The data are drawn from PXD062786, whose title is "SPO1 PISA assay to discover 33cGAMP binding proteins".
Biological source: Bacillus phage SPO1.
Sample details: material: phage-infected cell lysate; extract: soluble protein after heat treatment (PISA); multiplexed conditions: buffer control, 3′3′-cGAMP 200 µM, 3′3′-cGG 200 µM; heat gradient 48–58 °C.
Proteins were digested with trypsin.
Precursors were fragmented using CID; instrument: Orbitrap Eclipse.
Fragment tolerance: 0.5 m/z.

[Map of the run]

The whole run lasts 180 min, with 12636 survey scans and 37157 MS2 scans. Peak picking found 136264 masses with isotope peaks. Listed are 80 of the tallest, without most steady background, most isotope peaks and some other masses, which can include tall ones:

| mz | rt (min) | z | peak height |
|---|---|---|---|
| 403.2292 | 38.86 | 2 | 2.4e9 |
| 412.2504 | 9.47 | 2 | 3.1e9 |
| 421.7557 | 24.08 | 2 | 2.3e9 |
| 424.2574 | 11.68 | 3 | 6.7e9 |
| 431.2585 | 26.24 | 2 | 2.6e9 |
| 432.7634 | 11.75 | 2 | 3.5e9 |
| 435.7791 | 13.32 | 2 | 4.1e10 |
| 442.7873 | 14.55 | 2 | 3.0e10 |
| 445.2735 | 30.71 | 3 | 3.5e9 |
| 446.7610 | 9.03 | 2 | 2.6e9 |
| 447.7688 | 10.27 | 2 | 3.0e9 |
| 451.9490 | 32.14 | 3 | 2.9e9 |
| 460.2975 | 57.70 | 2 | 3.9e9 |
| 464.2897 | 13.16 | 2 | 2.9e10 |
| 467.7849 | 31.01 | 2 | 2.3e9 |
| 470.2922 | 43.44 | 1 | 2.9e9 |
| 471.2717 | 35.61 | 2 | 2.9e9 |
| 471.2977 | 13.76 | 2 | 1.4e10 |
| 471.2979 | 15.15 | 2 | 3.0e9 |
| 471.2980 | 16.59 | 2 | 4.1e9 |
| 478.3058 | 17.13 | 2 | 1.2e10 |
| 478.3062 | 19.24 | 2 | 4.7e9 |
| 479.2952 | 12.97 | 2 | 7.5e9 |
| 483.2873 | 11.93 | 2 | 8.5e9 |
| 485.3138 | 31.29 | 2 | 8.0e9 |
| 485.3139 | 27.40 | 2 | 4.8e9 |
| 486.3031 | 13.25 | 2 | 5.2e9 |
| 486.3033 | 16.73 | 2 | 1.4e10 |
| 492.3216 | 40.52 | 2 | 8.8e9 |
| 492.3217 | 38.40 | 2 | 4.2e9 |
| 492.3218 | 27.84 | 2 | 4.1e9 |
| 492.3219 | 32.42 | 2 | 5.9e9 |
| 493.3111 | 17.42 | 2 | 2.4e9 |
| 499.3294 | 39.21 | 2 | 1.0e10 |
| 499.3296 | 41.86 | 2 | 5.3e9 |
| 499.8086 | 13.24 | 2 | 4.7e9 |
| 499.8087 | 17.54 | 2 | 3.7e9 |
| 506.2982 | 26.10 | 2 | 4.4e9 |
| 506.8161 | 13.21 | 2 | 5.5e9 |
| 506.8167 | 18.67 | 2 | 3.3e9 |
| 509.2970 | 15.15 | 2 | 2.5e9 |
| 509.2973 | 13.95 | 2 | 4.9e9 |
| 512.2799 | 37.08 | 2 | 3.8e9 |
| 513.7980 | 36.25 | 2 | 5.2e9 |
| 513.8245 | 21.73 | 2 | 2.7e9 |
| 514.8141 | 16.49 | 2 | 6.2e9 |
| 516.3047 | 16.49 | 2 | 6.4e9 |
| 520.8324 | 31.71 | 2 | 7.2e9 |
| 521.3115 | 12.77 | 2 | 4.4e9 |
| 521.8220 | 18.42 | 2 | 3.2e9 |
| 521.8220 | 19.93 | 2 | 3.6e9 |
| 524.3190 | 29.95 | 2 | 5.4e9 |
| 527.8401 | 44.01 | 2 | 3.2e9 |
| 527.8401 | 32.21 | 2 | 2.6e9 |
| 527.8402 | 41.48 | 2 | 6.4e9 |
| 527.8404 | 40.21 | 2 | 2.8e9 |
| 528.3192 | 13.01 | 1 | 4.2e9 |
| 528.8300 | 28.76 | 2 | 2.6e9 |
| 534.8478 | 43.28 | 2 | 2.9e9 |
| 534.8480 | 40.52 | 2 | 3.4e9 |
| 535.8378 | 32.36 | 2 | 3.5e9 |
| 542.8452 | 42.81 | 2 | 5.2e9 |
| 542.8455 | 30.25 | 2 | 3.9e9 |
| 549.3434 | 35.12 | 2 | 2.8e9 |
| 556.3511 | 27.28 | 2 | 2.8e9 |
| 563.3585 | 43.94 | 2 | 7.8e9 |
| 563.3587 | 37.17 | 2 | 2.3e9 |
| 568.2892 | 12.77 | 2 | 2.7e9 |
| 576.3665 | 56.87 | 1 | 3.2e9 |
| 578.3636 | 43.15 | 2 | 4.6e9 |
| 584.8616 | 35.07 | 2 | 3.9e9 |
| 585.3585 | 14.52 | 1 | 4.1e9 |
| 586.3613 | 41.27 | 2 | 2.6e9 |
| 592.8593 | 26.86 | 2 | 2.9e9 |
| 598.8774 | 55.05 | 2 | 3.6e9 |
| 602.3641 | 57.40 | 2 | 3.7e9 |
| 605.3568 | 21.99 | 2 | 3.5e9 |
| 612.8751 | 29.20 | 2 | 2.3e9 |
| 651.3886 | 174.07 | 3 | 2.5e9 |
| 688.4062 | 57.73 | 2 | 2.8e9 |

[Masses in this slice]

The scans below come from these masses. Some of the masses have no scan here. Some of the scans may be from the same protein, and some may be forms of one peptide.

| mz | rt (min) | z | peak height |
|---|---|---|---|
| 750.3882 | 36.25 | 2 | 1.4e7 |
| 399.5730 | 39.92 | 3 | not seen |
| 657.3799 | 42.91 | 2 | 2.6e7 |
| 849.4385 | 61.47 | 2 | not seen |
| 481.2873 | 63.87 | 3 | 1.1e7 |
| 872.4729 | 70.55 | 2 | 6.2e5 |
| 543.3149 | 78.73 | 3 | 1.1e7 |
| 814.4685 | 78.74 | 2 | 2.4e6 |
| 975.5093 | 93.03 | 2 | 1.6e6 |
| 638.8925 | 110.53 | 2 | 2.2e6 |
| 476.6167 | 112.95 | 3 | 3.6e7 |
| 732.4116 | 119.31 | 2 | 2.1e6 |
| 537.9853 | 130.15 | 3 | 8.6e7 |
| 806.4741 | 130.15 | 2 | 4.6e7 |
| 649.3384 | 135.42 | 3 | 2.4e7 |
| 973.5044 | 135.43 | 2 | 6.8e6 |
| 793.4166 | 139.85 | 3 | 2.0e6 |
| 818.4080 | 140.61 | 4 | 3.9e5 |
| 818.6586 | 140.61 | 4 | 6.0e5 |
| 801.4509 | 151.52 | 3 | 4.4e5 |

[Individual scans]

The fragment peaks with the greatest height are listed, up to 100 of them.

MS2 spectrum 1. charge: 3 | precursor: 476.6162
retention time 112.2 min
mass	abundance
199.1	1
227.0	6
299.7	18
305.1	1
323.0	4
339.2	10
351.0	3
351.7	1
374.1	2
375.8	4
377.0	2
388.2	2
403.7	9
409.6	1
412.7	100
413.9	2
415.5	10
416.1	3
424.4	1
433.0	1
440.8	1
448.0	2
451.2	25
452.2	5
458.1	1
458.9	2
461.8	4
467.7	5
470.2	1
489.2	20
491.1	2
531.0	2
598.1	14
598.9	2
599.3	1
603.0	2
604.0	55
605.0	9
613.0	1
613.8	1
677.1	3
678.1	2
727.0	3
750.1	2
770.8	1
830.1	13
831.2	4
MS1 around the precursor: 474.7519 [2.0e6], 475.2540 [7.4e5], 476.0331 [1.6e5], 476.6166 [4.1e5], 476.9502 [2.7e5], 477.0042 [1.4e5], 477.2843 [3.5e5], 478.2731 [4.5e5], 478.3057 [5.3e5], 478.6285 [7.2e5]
Annotated peaks: 451.2 = y1, 598.1 = y2, 299.7 = y2++, 727.0 = y3, 412.7 = y4++, 604.0 = b3, 351.0 = b4++, 830.1 = b5, 415.5 = b5++, 489.2 = b6++, 403.7 = y4-H2O++, 452.2 = y1 isotope, 605.0 = b3 isotope, 831.2 = b5 isotope
Sequences that fit:
1. [TMTpro]-EGLPEFK[TMTpro]: favoured

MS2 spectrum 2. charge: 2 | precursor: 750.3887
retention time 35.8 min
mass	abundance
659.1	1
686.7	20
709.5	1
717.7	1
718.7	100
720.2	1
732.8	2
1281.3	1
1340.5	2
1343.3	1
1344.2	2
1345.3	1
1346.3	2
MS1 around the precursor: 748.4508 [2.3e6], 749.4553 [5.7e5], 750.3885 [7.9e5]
Annotated peaks: none made
Sequences that fit:
1. [TMTpro]-M[Oxidation]ESYAM[Oxidation]K[TMTpro]: uncertain

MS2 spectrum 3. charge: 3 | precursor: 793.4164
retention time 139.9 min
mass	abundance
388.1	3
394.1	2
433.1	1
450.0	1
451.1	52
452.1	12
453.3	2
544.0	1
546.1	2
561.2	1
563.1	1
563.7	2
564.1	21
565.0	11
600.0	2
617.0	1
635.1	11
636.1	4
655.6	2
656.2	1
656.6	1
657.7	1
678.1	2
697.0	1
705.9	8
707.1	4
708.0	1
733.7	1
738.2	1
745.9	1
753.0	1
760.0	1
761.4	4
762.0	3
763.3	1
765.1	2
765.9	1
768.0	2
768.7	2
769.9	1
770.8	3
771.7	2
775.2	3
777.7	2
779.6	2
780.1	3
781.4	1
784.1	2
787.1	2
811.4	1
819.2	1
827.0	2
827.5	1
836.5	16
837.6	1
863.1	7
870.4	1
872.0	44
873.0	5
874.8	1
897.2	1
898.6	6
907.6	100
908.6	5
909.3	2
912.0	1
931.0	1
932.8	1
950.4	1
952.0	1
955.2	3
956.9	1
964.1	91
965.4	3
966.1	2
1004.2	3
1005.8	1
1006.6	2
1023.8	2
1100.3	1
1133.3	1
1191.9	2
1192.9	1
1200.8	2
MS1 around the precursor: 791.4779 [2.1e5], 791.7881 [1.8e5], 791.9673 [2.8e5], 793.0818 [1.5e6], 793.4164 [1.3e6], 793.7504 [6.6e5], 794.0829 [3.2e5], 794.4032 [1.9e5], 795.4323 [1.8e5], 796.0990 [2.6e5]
Annotated peaks: 451.1 = y1, 564.1 = y2, 635.1 = y3, 779.6 = b12++, 836.5 = b13++, 872.0 = b14++, 907.6 = b15++, 964.1 = b16++, 546.1 = y2-H2O, 770.8 = b12-H2O++, 452.1 = y1 isotope, 636.1 = y3 isotope
Sequences that fit:
1. [TMTpro]-YDTGGSSQVDDELAALK[TMTpro] via the M+1 peak: probable

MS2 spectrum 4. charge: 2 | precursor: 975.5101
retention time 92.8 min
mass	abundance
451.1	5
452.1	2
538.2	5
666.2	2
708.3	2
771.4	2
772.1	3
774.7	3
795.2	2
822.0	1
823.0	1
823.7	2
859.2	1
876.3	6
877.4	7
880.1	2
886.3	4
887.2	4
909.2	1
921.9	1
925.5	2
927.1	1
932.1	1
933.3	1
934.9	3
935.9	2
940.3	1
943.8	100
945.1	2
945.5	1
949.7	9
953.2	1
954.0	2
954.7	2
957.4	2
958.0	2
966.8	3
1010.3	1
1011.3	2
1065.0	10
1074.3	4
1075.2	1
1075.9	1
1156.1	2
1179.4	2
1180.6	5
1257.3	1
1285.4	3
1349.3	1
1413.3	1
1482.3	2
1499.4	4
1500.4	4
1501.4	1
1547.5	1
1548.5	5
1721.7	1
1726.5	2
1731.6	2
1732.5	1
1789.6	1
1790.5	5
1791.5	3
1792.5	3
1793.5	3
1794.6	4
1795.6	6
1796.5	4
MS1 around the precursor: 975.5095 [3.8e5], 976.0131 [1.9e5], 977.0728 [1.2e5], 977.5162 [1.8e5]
Annotated peaks: 451.1 = y1, 538.2 = y2, 666.2 = y3, 876.3 = y5, 1179.4 = y8, 452.1 = b1, 886.3 = b5, 1074.3 = b7, 1499.4 = b11, 1075.2 = b7 isotope, 1500.4 = b11 isotope
Sequences that fit:
1. [TMTpro]-FGM[Oxidation]DDSTPIQSK[TMTpro]: probable

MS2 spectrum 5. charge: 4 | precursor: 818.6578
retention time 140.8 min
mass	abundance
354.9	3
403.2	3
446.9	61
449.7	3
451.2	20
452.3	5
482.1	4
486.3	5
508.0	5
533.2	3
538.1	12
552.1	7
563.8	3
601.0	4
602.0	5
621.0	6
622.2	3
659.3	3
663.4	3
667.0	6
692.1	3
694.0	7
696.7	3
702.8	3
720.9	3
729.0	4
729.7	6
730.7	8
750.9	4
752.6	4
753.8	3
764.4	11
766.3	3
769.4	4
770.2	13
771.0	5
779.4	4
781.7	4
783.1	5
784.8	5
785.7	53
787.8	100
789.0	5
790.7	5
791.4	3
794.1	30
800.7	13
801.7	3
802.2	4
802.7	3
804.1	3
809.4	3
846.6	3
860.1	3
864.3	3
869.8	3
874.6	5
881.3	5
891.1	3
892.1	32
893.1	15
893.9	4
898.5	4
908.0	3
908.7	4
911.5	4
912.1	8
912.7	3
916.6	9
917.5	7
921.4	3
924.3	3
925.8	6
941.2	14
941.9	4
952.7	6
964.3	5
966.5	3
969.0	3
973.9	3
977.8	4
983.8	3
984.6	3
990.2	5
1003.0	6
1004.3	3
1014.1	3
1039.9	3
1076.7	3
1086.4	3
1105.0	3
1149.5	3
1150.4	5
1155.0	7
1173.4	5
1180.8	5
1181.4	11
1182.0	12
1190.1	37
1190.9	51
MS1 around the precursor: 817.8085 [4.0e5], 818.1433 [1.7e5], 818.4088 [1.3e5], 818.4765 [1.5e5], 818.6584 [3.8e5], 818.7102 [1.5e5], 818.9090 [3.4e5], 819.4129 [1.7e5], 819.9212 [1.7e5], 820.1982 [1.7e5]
Annotated peaks: 451.2 = y1, 538.1 = y2, 892.1 = y5, 446.9 = y5++, 1190.1 = b19++, 800.7 = b12-H2O++ or b12-NH3++, 1181.4 = b19-H2O++ or b19-NH3++, 893.1 = y5 isotope
Sequences that fit:
1. [TMTpro]-FHDVVSLVDADDETETETAPQESK[TMTpro] via the M+1 peak: secure

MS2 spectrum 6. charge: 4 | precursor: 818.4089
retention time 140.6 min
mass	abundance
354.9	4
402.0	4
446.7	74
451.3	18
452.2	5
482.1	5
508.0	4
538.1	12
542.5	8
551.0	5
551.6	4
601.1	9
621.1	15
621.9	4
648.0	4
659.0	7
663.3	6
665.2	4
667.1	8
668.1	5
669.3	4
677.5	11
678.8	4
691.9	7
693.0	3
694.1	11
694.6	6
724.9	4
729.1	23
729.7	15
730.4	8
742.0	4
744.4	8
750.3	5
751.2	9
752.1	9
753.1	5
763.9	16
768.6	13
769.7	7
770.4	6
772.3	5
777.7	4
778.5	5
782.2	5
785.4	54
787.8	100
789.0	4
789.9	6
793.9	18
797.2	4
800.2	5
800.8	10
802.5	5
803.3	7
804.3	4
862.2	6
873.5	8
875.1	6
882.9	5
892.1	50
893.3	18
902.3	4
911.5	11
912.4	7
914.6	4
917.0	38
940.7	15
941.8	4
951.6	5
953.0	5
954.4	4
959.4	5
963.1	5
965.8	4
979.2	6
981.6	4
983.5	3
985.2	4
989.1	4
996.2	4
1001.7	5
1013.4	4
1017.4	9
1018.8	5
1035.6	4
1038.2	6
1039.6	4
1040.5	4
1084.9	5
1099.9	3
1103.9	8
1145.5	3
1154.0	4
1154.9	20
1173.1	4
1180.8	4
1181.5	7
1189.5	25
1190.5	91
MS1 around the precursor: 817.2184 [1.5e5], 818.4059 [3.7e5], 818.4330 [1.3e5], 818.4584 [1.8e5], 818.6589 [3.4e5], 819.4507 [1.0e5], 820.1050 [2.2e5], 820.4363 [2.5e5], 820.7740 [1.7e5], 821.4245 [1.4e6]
Annotated peaks: 451.3 = y1, 538.1 = y2, 667.1 = y3, 892.1 = y5, 446.7 = y5++, 803.3 = b4, 902.3 = b5, 601.1 = b8++, 694.1 = b10++, 752.1 = b11++, 873.5 = b13++, 1154.9 = b18++, 1190.5 = b19++, 804.3 = b4 isotope, 893.3 = y5 isotope
Sequences that fit:
1. [TMTpro]-FHDVVSLVDADDETETETAPQESK[TMTpro]: secure

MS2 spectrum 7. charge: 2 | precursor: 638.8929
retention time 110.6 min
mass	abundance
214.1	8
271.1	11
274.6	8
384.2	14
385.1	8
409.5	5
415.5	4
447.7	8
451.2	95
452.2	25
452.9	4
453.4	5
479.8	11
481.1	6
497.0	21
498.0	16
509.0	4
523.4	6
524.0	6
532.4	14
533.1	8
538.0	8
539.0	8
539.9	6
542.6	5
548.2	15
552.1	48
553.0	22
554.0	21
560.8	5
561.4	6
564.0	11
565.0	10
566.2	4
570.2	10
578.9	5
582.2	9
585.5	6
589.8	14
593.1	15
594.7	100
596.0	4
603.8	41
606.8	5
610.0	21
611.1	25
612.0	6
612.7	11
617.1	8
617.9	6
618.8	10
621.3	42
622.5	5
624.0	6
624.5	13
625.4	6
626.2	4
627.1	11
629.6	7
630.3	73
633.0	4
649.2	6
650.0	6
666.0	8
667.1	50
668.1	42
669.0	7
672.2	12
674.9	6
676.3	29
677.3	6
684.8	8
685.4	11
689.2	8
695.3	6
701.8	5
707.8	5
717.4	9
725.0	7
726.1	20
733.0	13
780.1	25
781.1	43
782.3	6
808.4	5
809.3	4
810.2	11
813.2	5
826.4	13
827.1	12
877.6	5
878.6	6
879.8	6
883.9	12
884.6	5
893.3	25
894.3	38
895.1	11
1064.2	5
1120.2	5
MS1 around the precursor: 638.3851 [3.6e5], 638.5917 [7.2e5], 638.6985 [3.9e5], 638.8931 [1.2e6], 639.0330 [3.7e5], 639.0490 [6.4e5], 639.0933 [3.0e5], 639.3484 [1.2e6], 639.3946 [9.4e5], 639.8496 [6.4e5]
Annotated peaks: none made
Sequences that fit: no confident match

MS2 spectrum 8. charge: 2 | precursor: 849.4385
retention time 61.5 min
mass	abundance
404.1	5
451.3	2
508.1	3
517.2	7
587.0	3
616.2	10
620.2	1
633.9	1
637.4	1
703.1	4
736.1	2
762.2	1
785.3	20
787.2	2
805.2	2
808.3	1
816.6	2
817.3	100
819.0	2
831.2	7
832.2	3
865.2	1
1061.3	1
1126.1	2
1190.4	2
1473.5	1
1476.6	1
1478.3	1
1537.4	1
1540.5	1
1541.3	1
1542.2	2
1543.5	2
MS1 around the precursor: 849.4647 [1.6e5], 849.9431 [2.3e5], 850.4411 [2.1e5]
Annotated peaks: 451.3 = y1, 508.1 = y2, 1190.4 = b7
Sequences that fit:
1. [TMTpro]-M[Oxidation]M[Oxidation]AYEVEGK[TMTpro]: probable

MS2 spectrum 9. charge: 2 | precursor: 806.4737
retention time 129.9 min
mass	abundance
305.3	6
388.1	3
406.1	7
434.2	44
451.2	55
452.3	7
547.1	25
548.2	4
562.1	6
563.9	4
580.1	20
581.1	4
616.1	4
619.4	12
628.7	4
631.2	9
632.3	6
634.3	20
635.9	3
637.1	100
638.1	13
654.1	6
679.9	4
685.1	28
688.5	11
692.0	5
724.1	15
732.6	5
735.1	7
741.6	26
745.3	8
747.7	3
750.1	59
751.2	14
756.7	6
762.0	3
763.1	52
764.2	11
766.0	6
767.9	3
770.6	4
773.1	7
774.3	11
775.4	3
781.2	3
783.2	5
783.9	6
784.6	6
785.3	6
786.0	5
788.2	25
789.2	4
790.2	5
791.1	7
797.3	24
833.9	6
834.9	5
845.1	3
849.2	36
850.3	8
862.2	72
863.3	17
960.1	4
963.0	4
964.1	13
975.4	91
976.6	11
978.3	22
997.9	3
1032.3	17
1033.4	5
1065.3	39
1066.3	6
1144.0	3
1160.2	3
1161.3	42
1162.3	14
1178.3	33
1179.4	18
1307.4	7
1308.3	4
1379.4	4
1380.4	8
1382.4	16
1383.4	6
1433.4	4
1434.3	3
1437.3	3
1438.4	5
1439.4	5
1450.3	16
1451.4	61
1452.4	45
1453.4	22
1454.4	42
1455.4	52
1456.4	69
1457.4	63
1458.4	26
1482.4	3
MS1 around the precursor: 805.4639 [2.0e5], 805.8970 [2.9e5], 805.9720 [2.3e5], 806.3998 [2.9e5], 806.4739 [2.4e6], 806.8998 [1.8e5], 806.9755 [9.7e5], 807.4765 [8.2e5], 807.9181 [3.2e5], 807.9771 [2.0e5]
Annotated peaks: 451.2 = y1, 580.1 = y2, 637.1 = y3, 750.1 = y4, 849.2 = y5, 978.3 = y6, 1065.3 = y7, 1178.3 = y8, 434.2 = b1, 547.1 = b2, 634.3 = b3, 763.1 = b4, 862.2 = b5, 975.4 = b6, 1032.3 = b7, 1161.3 = b8, 562.1 = y2-H2O, 616.1 = b3-H2O, 745.3 = b4-H2O, 406.1 = a1, 797.3 = parent-H2O++, 452.3 = y1 isotope, 548.2 = b2 isotope, 581.1 = y2 isotope, 638.1 = y3 isotope, 751.2 = y4 isotope, 764.2 = b4 isotope, 850.3 = y5 isotope, 863.3 = b5 isotope, 1033.4 = b7 isotope, 1066.3 = y7 isotope, 1162.3 = b8 isotope, 1179.4 = y8 isotope
Sequences that fit:
1. [TMTpro]-ELSEVLGEK[TMTpro]: secure

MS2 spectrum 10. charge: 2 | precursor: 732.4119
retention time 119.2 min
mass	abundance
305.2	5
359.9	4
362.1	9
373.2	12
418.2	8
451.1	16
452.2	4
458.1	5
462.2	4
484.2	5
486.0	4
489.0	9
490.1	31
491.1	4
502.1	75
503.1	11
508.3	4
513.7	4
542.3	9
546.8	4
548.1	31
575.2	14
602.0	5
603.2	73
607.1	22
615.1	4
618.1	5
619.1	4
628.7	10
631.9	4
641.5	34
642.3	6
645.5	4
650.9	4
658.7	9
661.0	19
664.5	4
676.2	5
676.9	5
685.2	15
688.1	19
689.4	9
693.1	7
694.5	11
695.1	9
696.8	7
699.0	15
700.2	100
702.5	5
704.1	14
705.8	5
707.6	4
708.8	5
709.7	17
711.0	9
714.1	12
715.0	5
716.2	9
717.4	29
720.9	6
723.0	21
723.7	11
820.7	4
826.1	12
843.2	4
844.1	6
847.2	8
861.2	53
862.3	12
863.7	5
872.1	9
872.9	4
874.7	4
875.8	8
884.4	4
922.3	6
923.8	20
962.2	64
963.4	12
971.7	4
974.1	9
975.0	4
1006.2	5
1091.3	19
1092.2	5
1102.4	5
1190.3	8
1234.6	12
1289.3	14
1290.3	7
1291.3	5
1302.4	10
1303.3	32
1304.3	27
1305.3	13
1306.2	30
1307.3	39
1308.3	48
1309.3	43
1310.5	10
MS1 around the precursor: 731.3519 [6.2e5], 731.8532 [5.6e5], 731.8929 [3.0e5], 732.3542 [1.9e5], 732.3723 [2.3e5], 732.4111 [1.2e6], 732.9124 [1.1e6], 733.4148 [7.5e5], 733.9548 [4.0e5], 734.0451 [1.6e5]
Annotated peaks: 373.2 = y3, 502.1 = y4, 861.2 = y7, 1102.4 = y9, 362.1 = b1, 490.1 = b2, 603.2 = b3, 700.2 = b4, 847.2 = b5, 962.2 = b6, 1091.3 = b7, 1190.3 = b8, 843.2 = y7-H2O, 844.1 = y7-NH3, 462.2 = a2, 575.2 = a3, 491.1 = b2 isotope, 503.1 = y4 isotope, 862.3 = y7 isotope, 963.4 = b6 isotope, 1092.2 = b7 isotope
Sequences that fit:
1. [TMTpro]-GQIPFDEVVR: secure

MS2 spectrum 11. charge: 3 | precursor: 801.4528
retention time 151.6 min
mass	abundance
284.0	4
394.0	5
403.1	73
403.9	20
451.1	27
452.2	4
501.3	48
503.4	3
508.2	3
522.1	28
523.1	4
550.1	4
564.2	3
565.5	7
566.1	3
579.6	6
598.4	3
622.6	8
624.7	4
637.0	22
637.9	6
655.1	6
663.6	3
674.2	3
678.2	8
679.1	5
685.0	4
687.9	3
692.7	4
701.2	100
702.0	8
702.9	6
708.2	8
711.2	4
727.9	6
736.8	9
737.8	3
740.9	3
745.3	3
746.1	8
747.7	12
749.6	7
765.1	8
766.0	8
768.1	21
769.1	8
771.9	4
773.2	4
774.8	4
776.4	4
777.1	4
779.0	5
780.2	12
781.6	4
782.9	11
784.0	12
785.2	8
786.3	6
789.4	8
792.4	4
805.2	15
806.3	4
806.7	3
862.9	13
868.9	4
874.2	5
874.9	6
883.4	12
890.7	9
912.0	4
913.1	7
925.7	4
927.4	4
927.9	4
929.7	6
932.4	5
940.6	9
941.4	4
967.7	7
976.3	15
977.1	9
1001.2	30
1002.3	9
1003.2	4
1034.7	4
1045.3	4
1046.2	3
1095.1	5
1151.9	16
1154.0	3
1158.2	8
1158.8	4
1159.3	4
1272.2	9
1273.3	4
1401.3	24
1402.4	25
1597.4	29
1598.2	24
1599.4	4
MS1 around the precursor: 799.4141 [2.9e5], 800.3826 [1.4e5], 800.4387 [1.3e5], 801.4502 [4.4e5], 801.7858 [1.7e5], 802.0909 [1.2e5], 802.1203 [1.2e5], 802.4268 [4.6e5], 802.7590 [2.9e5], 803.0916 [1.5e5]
Annotated peaks: 451.1 = y1, 522.1 = y2, 708.2 = y4, 805.2 = y5, 403.1 = y5++, 1001.2 = y7, 501.3 = y7++, 565.5 = y8++, 622.6 = y9++, 736.8 = y11++, 1045.3 = b7, 579.6 = b8++, 1401.3 = b10, 701.2 = b10++, 883.4 = b14++, 940.6 = b15++, 976.3 = b16++, 637.0 = y3 or b9++, 452.2 = y1 isotope, 523.1 = y2 isotope, 806.3 = y5 isotope, 1002.3 = y7 isotope, 1402.4 = b10 isotope
Sequences that fit:
1. [TMTpro]-VLGENIDLNEPVPADAK[TMTpro]: secure

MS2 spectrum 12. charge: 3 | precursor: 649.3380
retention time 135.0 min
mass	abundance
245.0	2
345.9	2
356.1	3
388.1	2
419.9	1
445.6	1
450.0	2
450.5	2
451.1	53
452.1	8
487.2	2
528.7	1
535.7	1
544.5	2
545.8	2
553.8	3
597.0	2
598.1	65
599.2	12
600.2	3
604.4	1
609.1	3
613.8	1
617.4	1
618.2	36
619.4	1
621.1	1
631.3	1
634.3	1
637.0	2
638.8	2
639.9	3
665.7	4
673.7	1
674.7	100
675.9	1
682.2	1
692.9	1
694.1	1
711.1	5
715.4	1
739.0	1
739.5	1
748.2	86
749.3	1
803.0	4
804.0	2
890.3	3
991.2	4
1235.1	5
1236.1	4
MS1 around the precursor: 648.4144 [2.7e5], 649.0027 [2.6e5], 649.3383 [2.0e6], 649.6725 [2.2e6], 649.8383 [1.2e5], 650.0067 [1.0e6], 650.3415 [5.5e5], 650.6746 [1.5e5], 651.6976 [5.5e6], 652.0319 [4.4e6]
Annotated peaks: 451.1 = y1, 598.1 = y2, 356.1 = y3++, 639.9 = b3, 803.0 = b4, 890.3 = b5, 991.2 = b6, 553.8 = b7++, 1235.1 = b8, 618.2 = b8++, 674.7 = b9++, 748.2 = b10++, 609.1 = b8-H2O++, 665.7 = b9-H2O++, 452.1 = y1 isotope, 599.2 = y2 isotope, 804.0 = b4 isotope, 1236.1 = b8 isotope
Sequences that fit:
1. [TMTpro]-YGDYSTDELFK[TMTpro]: secure

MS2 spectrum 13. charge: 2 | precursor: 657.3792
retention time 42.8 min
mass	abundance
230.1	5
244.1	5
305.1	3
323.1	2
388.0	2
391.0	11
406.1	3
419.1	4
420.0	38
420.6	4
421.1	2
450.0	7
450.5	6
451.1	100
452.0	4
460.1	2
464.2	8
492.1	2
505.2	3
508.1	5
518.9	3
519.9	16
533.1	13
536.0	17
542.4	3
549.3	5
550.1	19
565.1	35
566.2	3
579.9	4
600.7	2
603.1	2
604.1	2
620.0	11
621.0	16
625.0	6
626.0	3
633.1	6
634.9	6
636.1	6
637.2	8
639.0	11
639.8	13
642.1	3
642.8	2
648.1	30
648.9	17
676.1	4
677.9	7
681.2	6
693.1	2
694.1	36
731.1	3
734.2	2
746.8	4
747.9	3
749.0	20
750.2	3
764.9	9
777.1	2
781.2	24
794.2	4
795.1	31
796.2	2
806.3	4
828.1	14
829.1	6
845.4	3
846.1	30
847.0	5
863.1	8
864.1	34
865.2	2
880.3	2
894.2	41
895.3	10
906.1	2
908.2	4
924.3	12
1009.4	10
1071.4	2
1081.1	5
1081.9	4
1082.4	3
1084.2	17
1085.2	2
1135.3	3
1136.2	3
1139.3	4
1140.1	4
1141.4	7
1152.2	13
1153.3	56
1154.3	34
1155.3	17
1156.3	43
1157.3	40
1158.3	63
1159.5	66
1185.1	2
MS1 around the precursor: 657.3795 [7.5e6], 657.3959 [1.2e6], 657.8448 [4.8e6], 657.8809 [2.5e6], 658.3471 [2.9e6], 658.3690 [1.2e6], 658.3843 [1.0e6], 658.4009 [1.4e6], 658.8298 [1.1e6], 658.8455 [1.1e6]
Annotated peaks: 451.1 = y1, 508.1 = y2, 565.1 = y3, 694.1 = y4, 781.2 = y5, 391.0 = y5++, 894.2 = y6, 420.0 = b1, 533.1 = b2, 620.0 = b3, 749.0 = b4, 806.3 = b5, 863.1 = b6, 676.1 = y4-H2O, 731.1 = b4-H2O, 505.2 = a2, 648.1 = parent-H2O++, 452.0 = y1 isotope, 566.2 = y3 isotope, 750.2 = b4 isotope, 895.3 = y6 isotope
Sequences that fit:
1. [TMTpro]-DLSEGGK[TMTpro]: secure

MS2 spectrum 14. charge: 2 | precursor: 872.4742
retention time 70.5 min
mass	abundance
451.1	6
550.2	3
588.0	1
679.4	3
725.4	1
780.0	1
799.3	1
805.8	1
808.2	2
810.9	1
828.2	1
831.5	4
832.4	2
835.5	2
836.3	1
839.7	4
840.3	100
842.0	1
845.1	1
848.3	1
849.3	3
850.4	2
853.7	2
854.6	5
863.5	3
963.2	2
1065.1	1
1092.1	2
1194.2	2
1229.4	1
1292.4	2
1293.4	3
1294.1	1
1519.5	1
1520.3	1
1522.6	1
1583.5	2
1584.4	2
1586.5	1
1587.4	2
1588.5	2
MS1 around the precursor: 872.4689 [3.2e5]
Annotated peaks: 451.1 = y1, 550.2 = y2, 679.4 = y3, 849.3 = y5, 1292.4 = y9, 1194.2 = b8, 1293.4 = b9, 831.5 = y5-H2O, 863.5 = parent-H2O++, 850.4 = y5 isotope
Sequences that fit:
1. [TMTpro]-M[Oxidation]AEENGIEVK[TMTpro]: probable

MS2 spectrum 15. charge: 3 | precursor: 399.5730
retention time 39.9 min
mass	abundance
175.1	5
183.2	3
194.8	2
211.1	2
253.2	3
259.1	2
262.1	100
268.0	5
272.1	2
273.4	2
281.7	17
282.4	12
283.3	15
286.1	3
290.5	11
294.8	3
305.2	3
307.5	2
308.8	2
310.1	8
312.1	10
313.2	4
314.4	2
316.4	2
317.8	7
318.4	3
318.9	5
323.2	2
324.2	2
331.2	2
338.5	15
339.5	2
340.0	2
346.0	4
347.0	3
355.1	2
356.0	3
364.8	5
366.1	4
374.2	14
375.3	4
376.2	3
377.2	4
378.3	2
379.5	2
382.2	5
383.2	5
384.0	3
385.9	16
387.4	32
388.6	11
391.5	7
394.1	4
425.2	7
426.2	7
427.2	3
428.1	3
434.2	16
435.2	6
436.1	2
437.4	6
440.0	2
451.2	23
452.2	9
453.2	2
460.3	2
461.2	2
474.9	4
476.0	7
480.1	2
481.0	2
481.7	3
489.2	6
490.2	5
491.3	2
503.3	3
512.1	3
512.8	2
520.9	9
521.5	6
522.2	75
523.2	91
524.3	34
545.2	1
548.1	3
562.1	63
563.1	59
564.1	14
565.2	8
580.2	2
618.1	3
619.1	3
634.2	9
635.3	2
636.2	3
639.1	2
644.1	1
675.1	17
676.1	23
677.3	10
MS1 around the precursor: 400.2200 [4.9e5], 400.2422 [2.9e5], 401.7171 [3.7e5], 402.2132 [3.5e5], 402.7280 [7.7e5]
Annotated peaks: 312.1 = y2, 425.2 = y3, 522.2 = y4, 262.1 = y4++, 434.2 = b1, 562.1 = b2, 281.7 = b2++, 435.2 = b1 isotope
Sequences that fit:
1. [TMTpro]-EQLPLHR: secure

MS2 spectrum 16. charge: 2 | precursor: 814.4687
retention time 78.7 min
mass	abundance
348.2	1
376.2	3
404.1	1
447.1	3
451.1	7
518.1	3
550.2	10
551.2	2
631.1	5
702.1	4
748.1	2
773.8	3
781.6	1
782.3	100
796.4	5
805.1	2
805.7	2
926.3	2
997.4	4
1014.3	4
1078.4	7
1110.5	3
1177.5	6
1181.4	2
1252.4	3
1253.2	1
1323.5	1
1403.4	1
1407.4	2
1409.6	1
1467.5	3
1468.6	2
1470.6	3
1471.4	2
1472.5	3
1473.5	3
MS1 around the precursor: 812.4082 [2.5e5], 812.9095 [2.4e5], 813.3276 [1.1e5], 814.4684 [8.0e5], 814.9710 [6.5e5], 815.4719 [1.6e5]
Annotated peaks: 451.1 = y1, 550.2 = y2, 926.3 = y5, 997.4 = y6, 1110.5 = y7, 1252.4 = y9, 376.2 = b1, 447.1 = b2, 518.1 = b3, 631.1 = b4, 702.1 = b5, 1078.4 = b8, 1177.5 = b9, 551.2 = y2 isotope
Sequences that fit:
1. [TMTpro]-AAALANM[Oxidation]DVK[TMTpro]: secure

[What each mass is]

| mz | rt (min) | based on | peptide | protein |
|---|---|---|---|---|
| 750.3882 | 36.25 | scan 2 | [TMTpro]-M[Oxidation]ESYAM[Oxidation]K[TMTpro] (uncertain) | - |
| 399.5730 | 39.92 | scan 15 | [TMTpro]-EQLPLHR | - |
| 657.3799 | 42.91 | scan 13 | [TMTpro]-DLSEGGK[TMTpro] | Gp25.1 (B6V2L2) |
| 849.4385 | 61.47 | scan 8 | [TMTpro]-M[Oxidation]M[Oxidation]AYEVEGK[TMTpro] | Gp25.1 (B6V2L2) |
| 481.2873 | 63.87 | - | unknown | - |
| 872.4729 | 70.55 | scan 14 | [TMTpro]-M[Oxidation]AEENGIEVK[TMTpro] | Gp25.1 (B6V2L2) |
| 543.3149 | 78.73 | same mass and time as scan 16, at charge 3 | [TMTpro]-AAALANM[Oxidation]DVK[TMTpro] | - |
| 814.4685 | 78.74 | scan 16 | [TMTpro]-AAALANM[Oxidation]DVK[TMTpro] | - |
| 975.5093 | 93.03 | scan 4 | [TMTpro]-FGM[Oxidation]DDSTPIQSK[TMTpro] | - |
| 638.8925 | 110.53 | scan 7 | unknown | - |
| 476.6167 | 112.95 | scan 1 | [TMTpro]-EGLPEFK[TMTpro] (uncertain) | Gp25.1 (B6V2L2), if the peptide is right |
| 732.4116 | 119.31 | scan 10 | [TMTpro]-GQIPFDEVVR | - |
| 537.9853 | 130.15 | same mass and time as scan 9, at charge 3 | [TMTpro]-ELSEVLGEK[TMTpro] | Gp25.1 (B6V2L2) |
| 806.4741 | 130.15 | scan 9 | [TMTpro]-ELSEVLGEK[TMTpro] | Gp25.1 (B6V2L2) |
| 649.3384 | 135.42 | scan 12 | [TMTpro]-YGDYSTDELFK[TMTpro] | Gp25.1 (B6V2L2) |
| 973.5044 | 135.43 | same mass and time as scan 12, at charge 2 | [TMTpro]-YGDYSTDELFK[TMTpro] | Gp25.1 (B6V2L2) |
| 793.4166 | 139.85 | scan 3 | [TMTpro]-YDTGGSSQVDDELAALK[TMTpro] via the M+1 peak | - |
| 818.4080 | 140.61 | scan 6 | [TMTpro]-FHDVVSLVDADDETETETAPQESK[TMTpro] | Gp25.1 (B6V2L2) |
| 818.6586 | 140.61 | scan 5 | [TMTpro]-FHDVVSLVDADDETETETAPQESK[TMTpro] via the M+1 peak | Gp25.1 (B6V2L2) |
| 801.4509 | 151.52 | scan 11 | [TMTpro]-VLGENIDLNEPVPADAK[TMTpro] | - |

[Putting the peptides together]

- Scans 5, 6, 8, 9, 12, 13 and 14: 6 peptides of Gp25.1 (25.1, B6V2L2). These scans cover residues 1-9, 16-24, 29-59 and 165-185 of its 208 residues. Scan 1 may belong here too.